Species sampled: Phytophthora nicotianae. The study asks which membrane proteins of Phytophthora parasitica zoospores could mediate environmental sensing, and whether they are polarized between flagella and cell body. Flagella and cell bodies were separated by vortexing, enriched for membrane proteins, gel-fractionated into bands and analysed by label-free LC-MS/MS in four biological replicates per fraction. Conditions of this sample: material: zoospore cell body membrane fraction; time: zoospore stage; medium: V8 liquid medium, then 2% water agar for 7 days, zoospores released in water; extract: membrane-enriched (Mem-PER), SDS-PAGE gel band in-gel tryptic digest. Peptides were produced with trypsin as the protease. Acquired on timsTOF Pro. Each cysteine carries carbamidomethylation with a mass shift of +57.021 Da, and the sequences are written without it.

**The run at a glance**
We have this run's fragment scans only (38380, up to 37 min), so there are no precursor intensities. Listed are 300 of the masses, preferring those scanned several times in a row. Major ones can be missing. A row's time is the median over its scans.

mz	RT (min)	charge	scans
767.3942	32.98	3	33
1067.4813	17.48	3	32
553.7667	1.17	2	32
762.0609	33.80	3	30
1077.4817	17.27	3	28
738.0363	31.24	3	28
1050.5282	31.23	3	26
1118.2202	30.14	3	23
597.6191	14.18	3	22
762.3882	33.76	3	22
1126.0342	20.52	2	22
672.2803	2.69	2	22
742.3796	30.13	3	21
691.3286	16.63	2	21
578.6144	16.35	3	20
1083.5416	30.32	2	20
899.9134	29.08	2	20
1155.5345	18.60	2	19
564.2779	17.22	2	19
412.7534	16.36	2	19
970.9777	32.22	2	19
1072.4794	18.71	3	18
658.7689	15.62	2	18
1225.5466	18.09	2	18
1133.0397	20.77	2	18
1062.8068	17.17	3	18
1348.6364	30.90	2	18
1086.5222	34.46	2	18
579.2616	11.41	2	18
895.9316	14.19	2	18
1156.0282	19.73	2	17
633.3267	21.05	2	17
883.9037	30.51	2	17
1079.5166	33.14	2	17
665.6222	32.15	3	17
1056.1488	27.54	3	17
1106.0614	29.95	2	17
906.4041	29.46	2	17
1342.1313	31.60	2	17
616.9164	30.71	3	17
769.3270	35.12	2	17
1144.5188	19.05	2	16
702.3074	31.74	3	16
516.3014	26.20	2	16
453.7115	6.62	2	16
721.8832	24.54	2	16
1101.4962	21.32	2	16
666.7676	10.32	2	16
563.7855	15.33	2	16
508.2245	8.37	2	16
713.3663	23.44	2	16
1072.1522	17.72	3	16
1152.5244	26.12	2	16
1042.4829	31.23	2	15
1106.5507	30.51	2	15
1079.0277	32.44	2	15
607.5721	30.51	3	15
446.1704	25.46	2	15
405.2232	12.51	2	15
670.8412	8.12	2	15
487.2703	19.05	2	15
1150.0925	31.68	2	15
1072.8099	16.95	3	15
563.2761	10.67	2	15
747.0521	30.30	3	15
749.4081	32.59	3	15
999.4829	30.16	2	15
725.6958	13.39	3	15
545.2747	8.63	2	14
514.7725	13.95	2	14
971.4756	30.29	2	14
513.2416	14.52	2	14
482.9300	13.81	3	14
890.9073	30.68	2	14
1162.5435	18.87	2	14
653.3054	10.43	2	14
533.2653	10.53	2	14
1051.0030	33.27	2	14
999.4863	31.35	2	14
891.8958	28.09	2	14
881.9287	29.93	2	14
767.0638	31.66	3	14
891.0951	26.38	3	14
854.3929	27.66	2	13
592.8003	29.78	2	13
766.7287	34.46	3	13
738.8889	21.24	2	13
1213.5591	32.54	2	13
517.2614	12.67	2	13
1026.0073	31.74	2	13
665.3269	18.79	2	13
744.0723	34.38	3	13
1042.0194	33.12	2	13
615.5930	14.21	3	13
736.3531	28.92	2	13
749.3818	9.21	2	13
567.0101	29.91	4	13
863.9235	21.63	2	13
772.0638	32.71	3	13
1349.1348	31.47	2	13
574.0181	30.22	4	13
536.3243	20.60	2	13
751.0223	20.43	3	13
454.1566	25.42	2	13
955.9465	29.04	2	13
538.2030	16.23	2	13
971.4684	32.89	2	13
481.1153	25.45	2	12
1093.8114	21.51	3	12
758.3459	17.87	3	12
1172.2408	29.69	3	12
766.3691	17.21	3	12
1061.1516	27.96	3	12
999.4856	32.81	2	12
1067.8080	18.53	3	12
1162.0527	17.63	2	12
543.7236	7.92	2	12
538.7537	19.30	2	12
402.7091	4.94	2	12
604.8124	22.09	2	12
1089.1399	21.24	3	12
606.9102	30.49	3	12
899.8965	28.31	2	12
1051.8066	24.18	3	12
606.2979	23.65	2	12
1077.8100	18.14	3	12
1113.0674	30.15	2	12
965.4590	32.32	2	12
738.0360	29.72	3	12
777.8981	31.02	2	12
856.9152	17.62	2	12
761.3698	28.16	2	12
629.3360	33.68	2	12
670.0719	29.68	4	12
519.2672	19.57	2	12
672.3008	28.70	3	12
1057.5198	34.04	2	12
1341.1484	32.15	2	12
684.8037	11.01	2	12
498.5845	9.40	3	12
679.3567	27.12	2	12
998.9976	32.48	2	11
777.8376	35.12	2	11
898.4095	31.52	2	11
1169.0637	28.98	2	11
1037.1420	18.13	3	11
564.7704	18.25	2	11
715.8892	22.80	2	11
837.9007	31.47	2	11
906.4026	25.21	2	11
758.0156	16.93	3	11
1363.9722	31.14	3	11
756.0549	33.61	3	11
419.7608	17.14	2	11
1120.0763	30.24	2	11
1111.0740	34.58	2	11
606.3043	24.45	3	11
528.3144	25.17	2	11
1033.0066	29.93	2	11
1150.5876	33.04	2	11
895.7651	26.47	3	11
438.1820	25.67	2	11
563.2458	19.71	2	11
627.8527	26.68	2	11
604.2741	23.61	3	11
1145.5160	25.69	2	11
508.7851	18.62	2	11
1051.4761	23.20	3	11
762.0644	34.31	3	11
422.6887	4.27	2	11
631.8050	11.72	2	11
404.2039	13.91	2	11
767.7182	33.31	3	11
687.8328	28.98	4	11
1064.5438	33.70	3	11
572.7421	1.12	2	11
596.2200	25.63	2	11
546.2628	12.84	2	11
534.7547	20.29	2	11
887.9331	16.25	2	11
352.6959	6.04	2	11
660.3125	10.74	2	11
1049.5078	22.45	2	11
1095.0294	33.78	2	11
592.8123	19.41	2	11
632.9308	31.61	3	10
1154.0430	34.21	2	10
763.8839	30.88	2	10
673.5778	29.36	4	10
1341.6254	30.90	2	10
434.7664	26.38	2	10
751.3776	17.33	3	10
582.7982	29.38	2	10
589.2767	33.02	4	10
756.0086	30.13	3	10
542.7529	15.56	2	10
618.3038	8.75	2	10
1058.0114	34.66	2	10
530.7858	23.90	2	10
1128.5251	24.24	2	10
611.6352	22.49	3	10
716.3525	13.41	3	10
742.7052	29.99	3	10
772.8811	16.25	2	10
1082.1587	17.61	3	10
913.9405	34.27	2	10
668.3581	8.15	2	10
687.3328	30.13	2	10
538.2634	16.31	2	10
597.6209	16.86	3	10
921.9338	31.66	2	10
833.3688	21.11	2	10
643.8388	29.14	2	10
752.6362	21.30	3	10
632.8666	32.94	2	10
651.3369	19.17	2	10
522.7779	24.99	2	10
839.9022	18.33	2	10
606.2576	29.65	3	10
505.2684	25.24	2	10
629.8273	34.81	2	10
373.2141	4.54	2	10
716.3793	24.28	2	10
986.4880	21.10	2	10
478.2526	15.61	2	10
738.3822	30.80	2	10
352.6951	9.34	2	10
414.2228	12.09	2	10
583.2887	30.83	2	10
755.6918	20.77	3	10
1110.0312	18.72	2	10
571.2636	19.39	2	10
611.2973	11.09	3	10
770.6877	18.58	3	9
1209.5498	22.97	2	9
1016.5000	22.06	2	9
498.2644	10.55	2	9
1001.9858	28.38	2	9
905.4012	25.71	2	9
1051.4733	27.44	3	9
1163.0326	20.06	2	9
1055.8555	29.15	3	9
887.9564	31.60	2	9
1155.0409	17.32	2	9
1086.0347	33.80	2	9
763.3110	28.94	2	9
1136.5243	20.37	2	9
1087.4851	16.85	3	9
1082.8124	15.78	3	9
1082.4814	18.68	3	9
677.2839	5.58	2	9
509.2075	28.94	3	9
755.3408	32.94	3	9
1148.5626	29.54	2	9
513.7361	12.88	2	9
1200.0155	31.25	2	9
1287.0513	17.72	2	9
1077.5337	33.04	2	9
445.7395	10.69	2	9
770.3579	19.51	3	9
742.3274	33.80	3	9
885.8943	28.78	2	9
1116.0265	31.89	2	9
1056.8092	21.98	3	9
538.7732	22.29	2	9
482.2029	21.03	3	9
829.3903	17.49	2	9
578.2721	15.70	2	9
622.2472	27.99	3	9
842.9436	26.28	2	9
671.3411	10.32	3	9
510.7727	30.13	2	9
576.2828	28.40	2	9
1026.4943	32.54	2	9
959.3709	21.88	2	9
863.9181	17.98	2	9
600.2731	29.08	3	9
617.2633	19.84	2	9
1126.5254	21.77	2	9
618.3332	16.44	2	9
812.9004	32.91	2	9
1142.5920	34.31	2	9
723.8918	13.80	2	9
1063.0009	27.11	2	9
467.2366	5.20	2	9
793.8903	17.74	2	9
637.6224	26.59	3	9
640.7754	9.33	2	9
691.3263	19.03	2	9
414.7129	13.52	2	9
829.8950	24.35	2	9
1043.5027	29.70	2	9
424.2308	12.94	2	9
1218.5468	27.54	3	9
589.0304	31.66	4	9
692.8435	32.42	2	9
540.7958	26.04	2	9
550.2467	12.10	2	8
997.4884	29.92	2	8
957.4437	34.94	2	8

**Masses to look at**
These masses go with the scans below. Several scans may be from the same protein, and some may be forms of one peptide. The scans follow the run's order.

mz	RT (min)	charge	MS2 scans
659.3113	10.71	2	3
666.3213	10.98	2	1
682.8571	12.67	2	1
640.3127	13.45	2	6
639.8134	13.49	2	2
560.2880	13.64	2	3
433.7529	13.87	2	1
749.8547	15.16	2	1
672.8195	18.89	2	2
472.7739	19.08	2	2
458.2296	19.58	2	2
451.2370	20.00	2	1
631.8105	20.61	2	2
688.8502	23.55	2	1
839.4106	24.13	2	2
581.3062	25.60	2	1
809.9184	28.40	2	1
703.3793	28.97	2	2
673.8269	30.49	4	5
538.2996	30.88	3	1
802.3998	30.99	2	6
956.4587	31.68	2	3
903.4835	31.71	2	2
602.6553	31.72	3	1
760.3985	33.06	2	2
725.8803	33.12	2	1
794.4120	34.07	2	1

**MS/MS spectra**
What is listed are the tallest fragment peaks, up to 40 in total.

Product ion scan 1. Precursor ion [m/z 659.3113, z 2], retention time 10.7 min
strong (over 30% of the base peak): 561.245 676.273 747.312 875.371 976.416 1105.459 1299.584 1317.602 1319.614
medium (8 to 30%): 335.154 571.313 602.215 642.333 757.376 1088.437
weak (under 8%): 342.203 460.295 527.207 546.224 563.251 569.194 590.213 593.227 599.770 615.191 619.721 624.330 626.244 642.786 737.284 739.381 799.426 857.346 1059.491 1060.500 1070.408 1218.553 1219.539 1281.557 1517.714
Proposed peptide: VIETQADPECR 0.99
Annotated peaks: {"y9": 1105.459, "y8": 976.416, "y6": 747.312, "y4": 561.245, "y7": 875.371, "y5": 676.273, "y9-NH3": 1088.437, "b7": 757.376, "y2": 335.154, "b5": 571.313, "b6-H2O": 624.330, "b3": 342.203, "y10": 1218.553}

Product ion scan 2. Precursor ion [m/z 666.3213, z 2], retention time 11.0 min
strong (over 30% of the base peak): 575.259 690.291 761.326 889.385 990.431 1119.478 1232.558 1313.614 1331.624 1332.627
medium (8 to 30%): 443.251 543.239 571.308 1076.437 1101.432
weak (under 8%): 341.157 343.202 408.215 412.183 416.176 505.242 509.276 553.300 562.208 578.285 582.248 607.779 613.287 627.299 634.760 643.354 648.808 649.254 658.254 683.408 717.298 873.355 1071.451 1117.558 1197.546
Compared with scan 1, this peptide measures about 14.02 Da heavier. Shared peaks include that scan's b5. Shifted by that mass: that scan's y4 to 575.259, y5 to 690.291, y6 to 761.326, y7 to 889.385, y8 to 990.431.
Proposed peptide: VIETQADPE(+14.02)CR 0.80; VIETQADPECR(+14.02) 0.10
The fragments leave the site open.
Annotated peaks for the first candidate: {"y9": 1119.478, "y6": 761.326, "y8": 990.431, "prec 13C": 1332.627, "y4": 575.259, "prec": 1331.624, "y5": 690.291, "y7": 889.385, "y10": 1232.558, "b4": 443.251, "b5": 571.308, "y10-H2O++": 607.779, "b5-H2O": 553.300, "internal QADP": 412.183, "internal TQAD": 416.176}

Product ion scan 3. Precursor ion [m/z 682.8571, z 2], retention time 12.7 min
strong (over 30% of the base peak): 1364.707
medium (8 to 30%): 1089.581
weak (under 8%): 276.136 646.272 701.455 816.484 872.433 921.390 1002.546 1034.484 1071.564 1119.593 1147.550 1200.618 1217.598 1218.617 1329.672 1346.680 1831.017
Proposed peptide: FQSGEDKELLAK 0.99
Annotated peaks: {"prec": 1364.707, "y10": 1089.581, "y11-NH3": 1200.618, "b10": 1147.550, "y9": 1002.546, "b11": 1218.617, "y7": 816.484, "b8": 921.390, "y6": 701.455, "y10-H2O": 1071.564, "b2": 276.136, "b9": 1034.484}

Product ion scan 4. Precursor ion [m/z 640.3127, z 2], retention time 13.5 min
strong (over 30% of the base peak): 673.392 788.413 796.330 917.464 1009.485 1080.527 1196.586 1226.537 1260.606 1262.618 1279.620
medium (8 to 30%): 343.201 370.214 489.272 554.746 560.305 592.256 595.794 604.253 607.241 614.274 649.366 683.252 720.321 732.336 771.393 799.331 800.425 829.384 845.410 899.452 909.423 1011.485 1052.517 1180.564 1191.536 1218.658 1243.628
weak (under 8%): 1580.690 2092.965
Proposed peptide: QAAVIIDNM(+15.99)CK picked at isotope +1 0.60
Annotated peaks: {"y6": 796.330, "y7": 909.423, "y5": 683.252, "y6-CH4SO": 732.336, "b4": 370.214}

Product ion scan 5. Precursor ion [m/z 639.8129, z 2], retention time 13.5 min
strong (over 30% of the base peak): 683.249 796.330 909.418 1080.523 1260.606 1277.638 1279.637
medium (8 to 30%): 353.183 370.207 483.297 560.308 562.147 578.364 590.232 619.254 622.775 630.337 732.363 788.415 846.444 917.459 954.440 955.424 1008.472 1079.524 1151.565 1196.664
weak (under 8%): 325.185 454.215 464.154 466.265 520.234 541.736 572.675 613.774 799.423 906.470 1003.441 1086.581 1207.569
Proposed peptide: QAAVIIDNM(+15.99)CK 0.99
Annotated peaks: {"y7": 909.418, "y6": 796.330, "y5": 683.249, "y9": 1079.524, "y8": 1008.472, "b4-NH3": 353.183, "b6-H2O": 578.364, "y5-CH4SO": 619.254, "b4": 370.207, "b5": 483.297, "b5-NH3": 466.265}

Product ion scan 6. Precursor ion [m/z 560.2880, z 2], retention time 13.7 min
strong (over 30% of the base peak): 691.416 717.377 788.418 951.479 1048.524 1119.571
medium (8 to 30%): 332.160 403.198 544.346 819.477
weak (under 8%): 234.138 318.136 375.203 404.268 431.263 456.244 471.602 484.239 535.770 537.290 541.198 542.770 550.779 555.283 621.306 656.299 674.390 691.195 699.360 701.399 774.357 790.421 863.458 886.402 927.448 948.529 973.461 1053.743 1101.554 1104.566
Proposed peptide: APYAPTDGISK 0.99
Annotated peaks: {"y7": 717.377, "prec": 1119.571, "y10": 1048.524, "y9": 951.479, "y8": 788.418, "b4": 403.198, "b3": 332.160, "a4": 375.203, "y7-H2O": 699.360, "b10": 973.461, "internal PTDGI": 484.239}

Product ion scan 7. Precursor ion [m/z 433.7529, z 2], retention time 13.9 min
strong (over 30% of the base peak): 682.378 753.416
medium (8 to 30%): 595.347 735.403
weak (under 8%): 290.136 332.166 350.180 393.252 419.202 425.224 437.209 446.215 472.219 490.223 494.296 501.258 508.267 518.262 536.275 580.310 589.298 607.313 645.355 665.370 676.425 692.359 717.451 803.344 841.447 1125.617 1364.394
Proposed peptide: LASTTFVK 0.95
Annotated peaks: {"y6": 682.378, "y7": 753.416, "y7-H2O": 735.403, "y5": 595.347, "y4": 494.296, "internal STT": 290.136, "y3": 393.252}

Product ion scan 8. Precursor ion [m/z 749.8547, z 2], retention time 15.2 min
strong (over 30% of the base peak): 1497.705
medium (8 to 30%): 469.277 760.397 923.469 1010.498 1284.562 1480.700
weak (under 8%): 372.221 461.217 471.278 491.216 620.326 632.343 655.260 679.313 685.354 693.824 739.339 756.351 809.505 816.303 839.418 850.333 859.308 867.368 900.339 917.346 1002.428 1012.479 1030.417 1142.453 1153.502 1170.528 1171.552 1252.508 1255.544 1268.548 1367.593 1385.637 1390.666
Proposed peptide: LTNCSYQYPGAPK 0.99
Annotated peaks: {"y11": 1284.562, "y8": 923.469, "y5": 469.277, "y9": 1010.498, "y7": 760.397, "y6": 632.343, "b8": 1030.417, "y12": 1385.637, "b7": 867.368, "y10": 1170.528, "b11": 1255.544, "y12-H2O": 1367.593, "y10-NH3": 1153.502, "y4": 372.221, "b7-NH3": 850.333}

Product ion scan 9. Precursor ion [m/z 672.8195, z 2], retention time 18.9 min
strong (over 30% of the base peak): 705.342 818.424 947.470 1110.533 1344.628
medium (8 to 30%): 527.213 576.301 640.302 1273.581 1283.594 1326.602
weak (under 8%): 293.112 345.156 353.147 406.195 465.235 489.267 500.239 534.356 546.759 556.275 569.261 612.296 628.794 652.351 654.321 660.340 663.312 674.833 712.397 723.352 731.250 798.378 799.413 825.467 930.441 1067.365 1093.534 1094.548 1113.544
Proposed peptide: AYYELESENVK 0.99
Annotated peaks: {"y8": 947.470, "y7": 818.424, "prec": 1344.628, "y9": 1110.533, "y6": 705.342, "b4": 527.213, "y5": 576.301, "y10": 1273.581, "b5": 640.302, "y9-H2O++": 546.759, "y4": 489.267, "y10-NH3++": 628.794, "internal YEL": 406.195, "internal YE": 293.112, "y8-NH3": 930.441, "internal YYEL": 569.261, "y8-H2O++": 465.235}

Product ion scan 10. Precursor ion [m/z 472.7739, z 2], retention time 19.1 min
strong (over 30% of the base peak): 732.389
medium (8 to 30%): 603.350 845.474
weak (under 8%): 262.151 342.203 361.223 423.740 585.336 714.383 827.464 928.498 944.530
Proposed peptide: VLEEIVSR 0.99
Annotated peaks: {"y6": 732.389, "y7": 845.474, "y5": 603.350, "y6-H2O": 714.383, "y3": 361.223, "y5-H2O": 585.336, "y2": 262.151, "y7-H2O": 827.464, "b3": 342.203}

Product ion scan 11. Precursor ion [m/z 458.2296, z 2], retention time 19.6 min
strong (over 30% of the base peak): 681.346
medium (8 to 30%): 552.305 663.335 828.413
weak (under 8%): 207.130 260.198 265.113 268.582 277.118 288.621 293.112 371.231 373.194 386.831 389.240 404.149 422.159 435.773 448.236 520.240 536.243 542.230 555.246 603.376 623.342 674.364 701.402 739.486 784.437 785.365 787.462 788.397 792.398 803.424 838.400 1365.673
Proposed peptide: SFEYELK 0.99
Annotated peaks: {"y5": 681.346, "y4": 552.305, "y5-H2O": 663.335, "y6": 828.413, "internal EYE": 422.159, "y3-H2O": 371.231, "internal EY": 293.112, "y2": 260.198, "internal EYE-H2O": 404.149, "internal FE": 277.118, "y3": 389.240}

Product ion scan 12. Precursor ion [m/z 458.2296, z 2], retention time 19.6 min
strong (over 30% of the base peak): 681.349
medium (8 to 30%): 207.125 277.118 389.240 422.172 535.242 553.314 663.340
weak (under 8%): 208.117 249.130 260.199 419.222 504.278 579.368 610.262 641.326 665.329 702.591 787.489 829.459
Same precursor as scan 11 and at about the same time. The peaks in common include that scan's y2, y3 and y5.
Proposed peptide: SFEYELK 0.90
Annotated peaks: {"y5": 681.349, "y5-H2O": 663.340, "y3": 389.240, "internal FE": 277.118, "internal EYEL": 535.242, "y2": 260.199}

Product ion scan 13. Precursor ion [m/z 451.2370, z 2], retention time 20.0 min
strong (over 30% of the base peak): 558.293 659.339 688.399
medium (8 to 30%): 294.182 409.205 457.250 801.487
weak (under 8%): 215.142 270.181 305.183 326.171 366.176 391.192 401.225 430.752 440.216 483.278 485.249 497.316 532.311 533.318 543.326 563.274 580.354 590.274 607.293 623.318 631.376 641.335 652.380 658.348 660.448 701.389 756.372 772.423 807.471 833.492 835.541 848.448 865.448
Proposed peptide: EITTYFK 0.95
Annotated peaks: {"y5": 659.339, "y4": 558.293, "y3": 457.250, "y2": 294.182, "y5-H2O": 641.335, "y6": 772.423, "b3-H2O": 326.171, "y3-NH3": 440.216, "b5-H2O": 590.274, "a2": 215.142}
Likely co-fragmented peptide: VIGVNLTGK (2+, m/z 450.78): b3 270.181, y3 305.183, y5 532.311, y6 631.376, y7 688.399, y8 801.487

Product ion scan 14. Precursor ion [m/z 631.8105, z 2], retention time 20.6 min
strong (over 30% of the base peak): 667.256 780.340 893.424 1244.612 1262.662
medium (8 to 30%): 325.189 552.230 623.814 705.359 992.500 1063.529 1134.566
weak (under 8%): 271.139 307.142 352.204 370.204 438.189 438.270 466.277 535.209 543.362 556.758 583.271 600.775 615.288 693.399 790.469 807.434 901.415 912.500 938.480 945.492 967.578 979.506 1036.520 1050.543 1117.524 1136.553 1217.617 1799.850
Against scan 5, the neutral mass is about 16.00 Da lighter. Shared peaks include that scan's b4. Shifted by that mass: scan 5's y5 to 667.256, y6 to 780.340, y7 to 893.424, y9 to 1063.529.
Proposed peptide: QAAVIIDNMCK 0.99
Annotated peaks: {"y6": 780.340, "y7": 893.424, "y5": 667.256, "y9": 1063.529, "y8": 992.500, "y4": 552.230, "y10": 1134.566, "y3": 438.189, "b9-H2O": 938.480, "y2": 307.142, "b4-H2O": 352.204, "b3": 271.139, "y10-NH3": 1117.524, "b8-H2O": 807.434, "b7-H2O": 693.399, "b4": 370.204, "y4-NH3": 535.209}

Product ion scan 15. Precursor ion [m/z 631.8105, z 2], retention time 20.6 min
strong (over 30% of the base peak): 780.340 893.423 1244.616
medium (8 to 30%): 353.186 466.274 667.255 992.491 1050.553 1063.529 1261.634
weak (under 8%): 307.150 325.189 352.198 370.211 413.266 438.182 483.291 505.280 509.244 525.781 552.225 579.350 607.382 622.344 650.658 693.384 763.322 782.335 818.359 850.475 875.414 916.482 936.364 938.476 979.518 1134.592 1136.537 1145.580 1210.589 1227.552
Same precursor as scan 14 and at about the same time. Shared peaks include scan 14's b4, y3, y4, y5, y6, y7, y8 and y9.
Proposed peptide: QAAVIIDNMCK 0.99
Annotated peaks: {"y7": 893.423, "y6": 780.340, "y9": 1063.529, "y8": 992.491, "y5": 667.255, "b4-NH3": 353.186, "b5": 483.291, "b4": 370.211, "y4": 552.225, "b4-H2O": 352.198, "b9-H2O": 938.476, "y7-H2O": 875.414, "b6-NH3": 579.350, "y3": 438.182}

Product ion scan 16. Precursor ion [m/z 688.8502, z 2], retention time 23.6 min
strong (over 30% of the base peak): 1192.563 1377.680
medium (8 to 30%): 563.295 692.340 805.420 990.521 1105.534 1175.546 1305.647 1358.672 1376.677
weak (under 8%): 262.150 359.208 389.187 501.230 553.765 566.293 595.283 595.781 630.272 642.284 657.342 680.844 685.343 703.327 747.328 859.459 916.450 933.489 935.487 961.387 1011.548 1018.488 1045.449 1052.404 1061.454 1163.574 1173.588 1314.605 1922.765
Proposed peptide: AISN(+0.98)GQLEGFPSR 0.95
Annotated peaks: {"y11": 1192.563, "prec 13C": 1377.680, "prec": 1376.677, "y5": 563.295, "y7": 805.420, "y6": 692.340, "y10": 1105.534, "y11-NH3": 1175.546, "y12": 1305.647, "b10": 1018.488, "y8": 933.489, "y3": 359.208, "b7": 685.343, "y8-NH3": 916.450, "y2": 262.150}

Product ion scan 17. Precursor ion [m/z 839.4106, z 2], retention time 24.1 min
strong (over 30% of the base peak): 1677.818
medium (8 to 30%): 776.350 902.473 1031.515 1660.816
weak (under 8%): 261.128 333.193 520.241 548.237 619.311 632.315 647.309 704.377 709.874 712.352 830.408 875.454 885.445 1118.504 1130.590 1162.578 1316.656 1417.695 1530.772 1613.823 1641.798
Proposed peptide: M(+15.99)LTGEVEPTSGQVWK 0.99
Annotated peaks: {"prec": 1677.818, "y8": 902.473, "y9": 1031.515, "b7": 776.350, "b6": 647.309, "y10": 1130.590, "y13": 1417.695, "y12": 1316.656, "b5": 548.237, "prec-H2O++": 830.408, "y6": 704.377, "y2": 333.193, "b7-CH4SO": 712.352, "y8-NH3": 885.445, "a6": 619.311, "b2": 261.128, "a5": 520.241, "y14": 1530.772, "b11": 1118.504}

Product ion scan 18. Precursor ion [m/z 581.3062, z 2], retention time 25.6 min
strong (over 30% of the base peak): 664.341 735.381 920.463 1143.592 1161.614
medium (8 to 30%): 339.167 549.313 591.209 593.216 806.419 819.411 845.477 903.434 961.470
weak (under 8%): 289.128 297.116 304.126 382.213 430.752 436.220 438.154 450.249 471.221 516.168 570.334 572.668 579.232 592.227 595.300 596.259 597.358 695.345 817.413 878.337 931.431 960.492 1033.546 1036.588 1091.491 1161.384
Proposed peptide: QINAADVFGAR 0.99
Annotated peaks: {"y9": 920.463, "y7": 735.381, "y6": 664.341, "y8": 806.419, "y5": 549.313, "y9-NH3": 903.434, "b3-NH3": 339.167, "y4": 450.249, "b7-NH3": 695.345, "y10": 1033.546}

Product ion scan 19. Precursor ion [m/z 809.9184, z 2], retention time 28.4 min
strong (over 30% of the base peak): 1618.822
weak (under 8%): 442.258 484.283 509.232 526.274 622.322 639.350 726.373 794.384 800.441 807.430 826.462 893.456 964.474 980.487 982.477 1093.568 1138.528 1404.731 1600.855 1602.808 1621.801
Proposed peptide: PSINNISVTCALSSR 0.90
Annotated peaks: {"prec": 1618.822, "y9": 980.487, "b6": 639.350, "b6-NH3": 622.322, "b5-NH3": 509.232, "y7": 794.384, "y10": 1093.568, "y8": 893.456, "b7": 726.373, "b8-H2O": 807.430}

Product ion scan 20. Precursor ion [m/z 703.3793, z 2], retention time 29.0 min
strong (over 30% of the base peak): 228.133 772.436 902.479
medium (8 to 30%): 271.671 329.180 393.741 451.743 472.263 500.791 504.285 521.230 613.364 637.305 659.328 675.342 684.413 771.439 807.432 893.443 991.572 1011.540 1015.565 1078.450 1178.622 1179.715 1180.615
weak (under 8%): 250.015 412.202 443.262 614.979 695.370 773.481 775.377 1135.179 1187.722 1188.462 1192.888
Proposed peptide: NIYLMSAAVAQPK 0.99
Annotated peaks: {"y9": 902.479, "b2": 228.133, "y11": 1178.622, "y9++": 451.743, "b4": 504.285, "y10": 1015.565, "y8": 771.439, "y7": 684.413, "y6": 613.364, "internal SAAV": 329.180, "y4": 443.262, "b7-H2O": 775.377}

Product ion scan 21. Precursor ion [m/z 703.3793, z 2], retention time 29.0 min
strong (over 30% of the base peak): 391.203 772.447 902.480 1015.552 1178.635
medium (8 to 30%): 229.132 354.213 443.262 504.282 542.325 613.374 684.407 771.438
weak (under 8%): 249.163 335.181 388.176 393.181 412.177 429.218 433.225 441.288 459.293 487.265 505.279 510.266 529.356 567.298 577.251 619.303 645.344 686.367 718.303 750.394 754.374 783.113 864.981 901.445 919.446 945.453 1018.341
Same precursor as scan 20 and at about the same time. Shared peaks include scan 20's b4, y4, y6, y7, y8, y9, y10 and y11.
Proposed peptide: NIYLMSAAVAQPK 0.99
Annotated peaks: {"y9": 902.480, "y10": 1015.552, "y11": 1178.635, "b3": 391.203, "y8": 771.438, "y4": 443.262, "b4": 504.282, "y6": 613.374, "y7": 684.407, "y5": 542.325, "y3-H2O": 354.213}

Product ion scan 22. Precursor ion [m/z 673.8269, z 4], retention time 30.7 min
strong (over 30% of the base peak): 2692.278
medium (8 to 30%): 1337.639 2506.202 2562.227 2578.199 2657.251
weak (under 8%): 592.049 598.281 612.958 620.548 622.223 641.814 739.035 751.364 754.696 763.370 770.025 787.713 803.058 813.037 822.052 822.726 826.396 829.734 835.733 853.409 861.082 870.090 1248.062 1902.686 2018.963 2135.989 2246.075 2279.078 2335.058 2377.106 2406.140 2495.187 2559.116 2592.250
Proposed peptide: no reliable match

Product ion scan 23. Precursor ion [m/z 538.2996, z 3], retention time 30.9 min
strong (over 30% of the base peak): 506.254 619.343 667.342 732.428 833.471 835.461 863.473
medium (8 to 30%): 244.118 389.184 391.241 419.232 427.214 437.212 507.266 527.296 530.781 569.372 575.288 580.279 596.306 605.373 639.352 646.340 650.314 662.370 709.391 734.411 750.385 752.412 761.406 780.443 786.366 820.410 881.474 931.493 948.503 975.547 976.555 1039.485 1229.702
Proposed peptide: PVAQEAALTIISSANK 0.90
Annotated peaks: {"y6": 619.343, "b7": 667.342, "y8": 833.471, "y7": 732.428, "b9-H2O": 863.473, "y5": 506.254, "b9": 881.474, "b6": 596.306, "a7": 639.352, "b10-H2O": 976.555, "b7-NH3": 650.314}

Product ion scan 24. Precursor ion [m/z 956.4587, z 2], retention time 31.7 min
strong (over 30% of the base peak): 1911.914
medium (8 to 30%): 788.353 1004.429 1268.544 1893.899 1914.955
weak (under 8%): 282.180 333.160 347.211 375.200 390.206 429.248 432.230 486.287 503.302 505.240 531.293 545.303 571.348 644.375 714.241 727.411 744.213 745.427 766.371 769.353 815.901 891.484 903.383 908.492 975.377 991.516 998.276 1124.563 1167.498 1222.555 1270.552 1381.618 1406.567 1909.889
Proposed peptide: FGAVGVLTYTDPADDGSAR 0.99
Annotated peaks: {"prec": 1911.914, "y10": 1004.429, "y8": 788.353, "y12": 1268.544, "y11": 1167.498, "b7": 644.375, "b6": 531.293, "y9": 903.383, "b8": 745.427, "y15++": 769.353, "b9": 908.492, "y13": 1381.618, "b8-H2O": 727.411, "b11": 1124.563, "y5": 505.240, "y4": 390.206, "b10-H2O": 991.516, "b4": 375.200, "a6": 503.302, "a4": 347.211, "b5": 432.230}

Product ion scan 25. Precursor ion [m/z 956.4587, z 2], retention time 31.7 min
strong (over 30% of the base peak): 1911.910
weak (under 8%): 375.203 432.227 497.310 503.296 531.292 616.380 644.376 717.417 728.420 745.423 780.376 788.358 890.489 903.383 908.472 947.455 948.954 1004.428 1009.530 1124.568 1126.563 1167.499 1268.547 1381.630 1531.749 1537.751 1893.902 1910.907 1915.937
Same precursor as scan 24 and at about the same time. The peaks in common include that scan's b9, b11, y8, y9, y10, y11, y12 and y13.
Proposed peptide: FGAVGVLTYTDPADDGSAR 0.90
Annotated peaks: {"prec": 1911.910, "y8": 788.358, "y11": 1167.499, "y12": 1268.547, "y10": 1004.428, "b6": 531.292, "y13": 1381.630, "b7": 644.376, "y9": 903.383, "b9-H2O": 890.489, "b11": 1124.568, "b8": 745.423, "prec-H2O++": 947.455, "a6": 503.296, "b10": 1009.530, "a7": 616.380, "b5": 432.227, "b9": 908.472, "b4": 375.203}

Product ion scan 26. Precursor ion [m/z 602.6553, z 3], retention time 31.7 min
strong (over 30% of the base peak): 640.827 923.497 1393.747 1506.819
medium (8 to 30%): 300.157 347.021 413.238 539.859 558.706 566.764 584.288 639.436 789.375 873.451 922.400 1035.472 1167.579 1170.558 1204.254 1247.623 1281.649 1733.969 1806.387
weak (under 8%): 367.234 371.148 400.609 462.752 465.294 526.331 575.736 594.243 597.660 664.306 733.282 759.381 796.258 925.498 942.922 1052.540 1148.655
Proposed peptide: ADILLLDEPTNHLDVK 0.90
Annotated peaks: {"y12": 1393.747, "y13": 1506.819, "y11++": 640.827, "y8": 923.497, "y10++": 584.288, "b3": 300.157, "b4": 413.238, "y10": 1167.579, "y9": 1052.540, "b5": 526.331}

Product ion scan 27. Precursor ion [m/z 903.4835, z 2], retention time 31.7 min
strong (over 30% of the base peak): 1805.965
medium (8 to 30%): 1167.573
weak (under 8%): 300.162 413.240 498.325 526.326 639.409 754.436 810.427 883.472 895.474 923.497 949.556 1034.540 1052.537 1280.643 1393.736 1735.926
Same neutral mass as scan 26, at another charge and at about the same time. The peaks in common include that scan's b4, b5, y8, y9, y10 and y12.
Proposed peptide: ADILLLDEPTNHLDVK 0.90
Annotated peaks: {"prec": 1805.965, "y10": 1167.573, "y11": 1280.643, "y8": 923.497, "b5": 526.326, "y9": 1052.537, "b4": 413.240, "y12": 1393.736, "b8": 883.472, "b6": 639.409, "b7": 754.436}

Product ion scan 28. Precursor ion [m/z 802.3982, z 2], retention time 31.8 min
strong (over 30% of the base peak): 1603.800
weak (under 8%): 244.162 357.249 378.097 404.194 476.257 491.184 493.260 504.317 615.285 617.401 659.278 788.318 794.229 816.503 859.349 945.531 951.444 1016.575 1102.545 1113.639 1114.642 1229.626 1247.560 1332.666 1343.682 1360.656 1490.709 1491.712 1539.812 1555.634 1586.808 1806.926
Proposed peptide: LM(+15.99)DDPAEAQLFIPK 0.90
Annotated peaks: {"prec": 1603.800, "y10 13C": 1114.642, "y10": 1113.639, "b11": 1247.560, "y12": 1343.682, "b4": 491.184, "b7": 788.318, "y2": 244.162, "y8": 945.531, "y13": 1490.709, "y7": 816.503, "b8": 859.349, "y9": 1016.575, "y4": 504.317, "b6": 659.278, "y5": 617.401, "y3": 357.249, "internal M(+15.99)DD": 378.097, "b12": 1360.656}

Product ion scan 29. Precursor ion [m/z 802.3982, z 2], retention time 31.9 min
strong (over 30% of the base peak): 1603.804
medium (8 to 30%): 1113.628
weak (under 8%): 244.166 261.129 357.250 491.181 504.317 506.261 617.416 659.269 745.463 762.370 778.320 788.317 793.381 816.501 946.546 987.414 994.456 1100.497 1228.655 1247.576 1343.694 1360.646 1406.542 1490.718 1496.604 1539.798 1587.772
Same precursor as scan 28 and at about the same time. Shared peaks include that scan's b12, y2, y3, y4, y7, y10, y12 and y13.
Proposed peptide: LM(+15.99)DDPAEAQLFIPK 0.90
Annotated peaks: {"prec": 1603.804, "y10": 1113.628, "b4": 491.181, "y12": 1343.694, "y13": 1490.718, "y7": 816.501, "b12": 1360.646, "b11": 1247.576, "b7": 788.317, "y2": 244.166, "b6": 659.269, "y6": 745.463, "b9": 987.414, "y11": 1228.655, "y4": 504.317, "y3": 357.250, "b2": 261.129, "b10": 1100.497}

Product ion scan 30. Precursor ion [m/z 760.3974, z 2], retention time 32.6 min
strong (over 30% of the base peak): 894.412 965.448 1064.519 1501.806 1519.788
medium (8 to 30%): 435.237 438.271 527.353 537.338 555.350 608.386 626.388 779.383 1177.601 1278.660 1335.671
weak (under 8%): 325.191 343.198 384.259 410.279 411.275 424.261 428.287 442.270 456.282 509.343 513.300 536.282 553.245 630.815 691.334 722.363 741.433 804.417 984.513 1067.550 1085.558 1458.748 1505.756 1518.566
Proposed peptide: ALGTLVAN(+0.98)GWTPYR 0.99
Annotated peaks: {"y8": 965.448, "prec": 1519.788, "y9": 1064.519, "y7": 894.412, "y12": 1335.671, "y10": 1177.601, "y6": 779.383, "b7": 626.388, "b6": 555.350, "b5-H2O": 438.271, "b6-H2O": 537.338, "a6": 527.353, "y3": 435.237, "y11": 1278.660, "y5": 722.363, "b4-H2O": 325.191, "b5": 456.282, "b4": 343.198, "y4": 536.282, "a5": 428.287, "b10": 984.513, "b11": 1085.558, "b11-H2O": 1067.550}

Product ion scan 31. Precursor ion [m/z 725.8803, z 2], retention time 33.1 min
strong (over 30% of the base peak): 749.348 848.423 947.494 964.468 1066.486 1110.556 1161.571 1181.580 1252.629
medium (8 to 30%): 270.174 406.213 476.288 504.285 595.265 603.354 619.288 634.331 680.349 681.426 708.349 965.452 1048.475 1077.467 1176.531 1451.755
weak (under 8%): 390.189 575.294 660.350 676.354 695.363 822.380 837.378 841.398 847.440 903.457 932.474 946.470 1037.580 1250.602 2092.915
Proposed peptide: VVAAYVVDDLMQK 0.99
Annotated peaks: {"y8": 947.494, "y7": 848.423, "y11": 1252.629, "y9": 1110.556, "y6": 749.348, "y10": 1181.580, "b5": 504.285, "b6": 603.354, "a5": 476.288, "y3": 406.213, "y5": 634.331, "b9": 932.474, "y12++": 676.354}

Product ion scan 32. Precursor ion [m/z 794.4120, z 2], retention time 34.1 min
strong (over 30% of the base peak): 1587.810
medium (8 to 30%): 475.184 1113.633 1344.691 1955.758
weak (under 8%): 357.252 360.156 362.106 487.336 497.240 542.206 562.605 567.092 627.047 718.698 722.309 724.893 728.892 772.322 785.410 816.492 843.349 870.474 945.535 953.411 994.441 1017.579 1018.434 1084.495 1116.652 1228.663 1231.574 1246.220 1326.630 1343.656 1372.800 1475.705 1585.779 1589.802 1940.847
Compared with scan 28, this peptide measures about 15.97 Da lighter. The peaks in common include that scan's y3, y7, y8 and y10. Shifted by that mass: scan 28's b11 to 1231.574.
Proposed peptide: LMDDPAEAQLFIPK 0.99
Annotated peaks: {"prec": 1587.810, "b4": 475.184, "y10": 1113.633, "b3": 360.156, "y7": 816.492, "b11": 1231.574, "prec-H2O++": 785.410, "y11": 1228.663, "y8": 945.535, "b12-H2O": 1326.630, "b7": 772.322, "y3": 357.252, "b10": 1084.495, "b9-H2O": 953.411, "b8": 843.349}

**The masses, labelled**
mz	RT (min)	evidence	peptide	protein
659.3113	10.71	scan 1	VIETQADPECR	Elongation factor 3 (A0A0W8BZ69)
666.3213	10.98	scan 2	VIETQADPE(+14.02)CR (site uncertain)	Elongation factor 3 (A0A0W8BZ69)
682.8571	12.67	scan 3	FQSGEDKELLAK	Elongation factor 3 (A0A0W8BZ69)
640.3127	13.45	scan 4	QAAVIIDNM(+15.99)CK picked at isotope +1 (uncertain)	Elongation factor 3 (A0A0W8BZ69), if the peptide is right
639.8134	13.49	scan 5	QAAVIIDNM(+15.99)CK	Elongation factor 3 (A0A0W8BZ69)
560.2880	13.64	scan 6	APYAPTDGISK	Elongation factor 3 (A0A0W8BZ69)
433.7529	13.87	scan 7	LASTTFVK	Elongation factor 3 (A0A0W8BZ69)
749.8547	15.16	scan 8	LTNCSYQYPGAPK	Elongation factor 3 (A0A0W8BZ69)
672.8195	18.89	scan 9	AYYELESENVK	Elongation factor 3 (A0A0W8BZ69)
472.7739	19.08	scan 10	VLEEIVSR	Elongation factor 3 (A0A0W8BZ69)
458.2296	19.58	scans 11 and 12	SFEYELK	Elongation factor 3 (A0A0W8BZ69)
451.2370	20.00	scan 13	EITTYFK	Elongation factor 3 (A0A0W8BZ69)
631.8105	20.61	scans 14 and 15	QAAVIIDNMCK	Elongation factor 3 (A0A0W8BZ69)
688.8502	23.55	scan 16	AISN(+0.98)GQLEGFPSR	Elongation factor 3 (A0A0W8BZ69)
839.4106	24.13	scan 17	M(+15.99)LTGEVEPTSGQVWK	Elongation factor 3 (A0A0W8BZ69)
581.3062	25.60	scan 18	QINAADVFGAR	Peptidase M28 domain-containing protein (W2NGH7)
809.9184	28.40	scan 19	PSINNISVTCALSSR	Elongation factor 3 (A0A0W8BZ69)
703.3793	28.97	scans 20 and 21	NIYLMSAAVAQPK	Peptidase M28 domain-containing protein (W2NGH7)
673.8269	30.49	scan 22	unlabelled	-
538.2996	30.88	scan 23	PVAQEAALTIISSANK	Elongation factor 3 (A0A0W8BZ69)
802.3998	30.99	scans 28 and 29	LM(+15.99)DDPAEAQLFIPK	Elongation factor 3 (A0A0W8BZ69)
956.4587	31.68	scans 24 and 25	FGAVGVLTYTDPADDGSAR	Peptidase M28 domain-containing protein (W2NGH7)
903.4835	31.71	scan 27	ADILLLDEPTNHLDVK	Elongation factor 3 (A0A0W8BZ69)
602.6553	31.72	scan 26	ADILLLDEPTNHLDVK	Elongation factor 3 (A0A0W8BZ69)
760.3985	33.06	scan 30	ALGTLVAN(+0.98)GWTPYR	Peptidase M28 domain-containing protein (W2NGH7)
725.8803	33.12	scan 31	VVAAYVVDDLMQK	Elongation factor 3 (A0A0W8BZ69)
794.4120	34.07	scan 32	LMDDPAEAQLFIPK	Elongation factor 3 (A0A0W8BZ69)

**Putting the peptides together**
- Scans 1, 2, 3, 5, 6, 7, 8, 9, 10, 11, 12, 13, 14, 15, 16, 17, 19, 23, 26, 27, 28, 29, 31 and 32: 17 peptides of Elongation factor 3 (AM587_10012948, A0A0W8BZ69). These scans cover residues 2-12, 75-87, 116-131, 238-245, 273-297, 305-315, 394-400, 484-496, 574-589, 650-660, 682-709, 726-740, 773-784, 809-816 and 822-828 of its 1038 residues. Scan 4 may belong here too.
- Scans 18, 20, 21, 24, 25 and 30: 4 peptides of Peptidase M28 domain-containing protein (L914_07647, W2NGH7). These scans cover residues 272-290, 383-393, 480-493 and 555-567 of its 868 residues.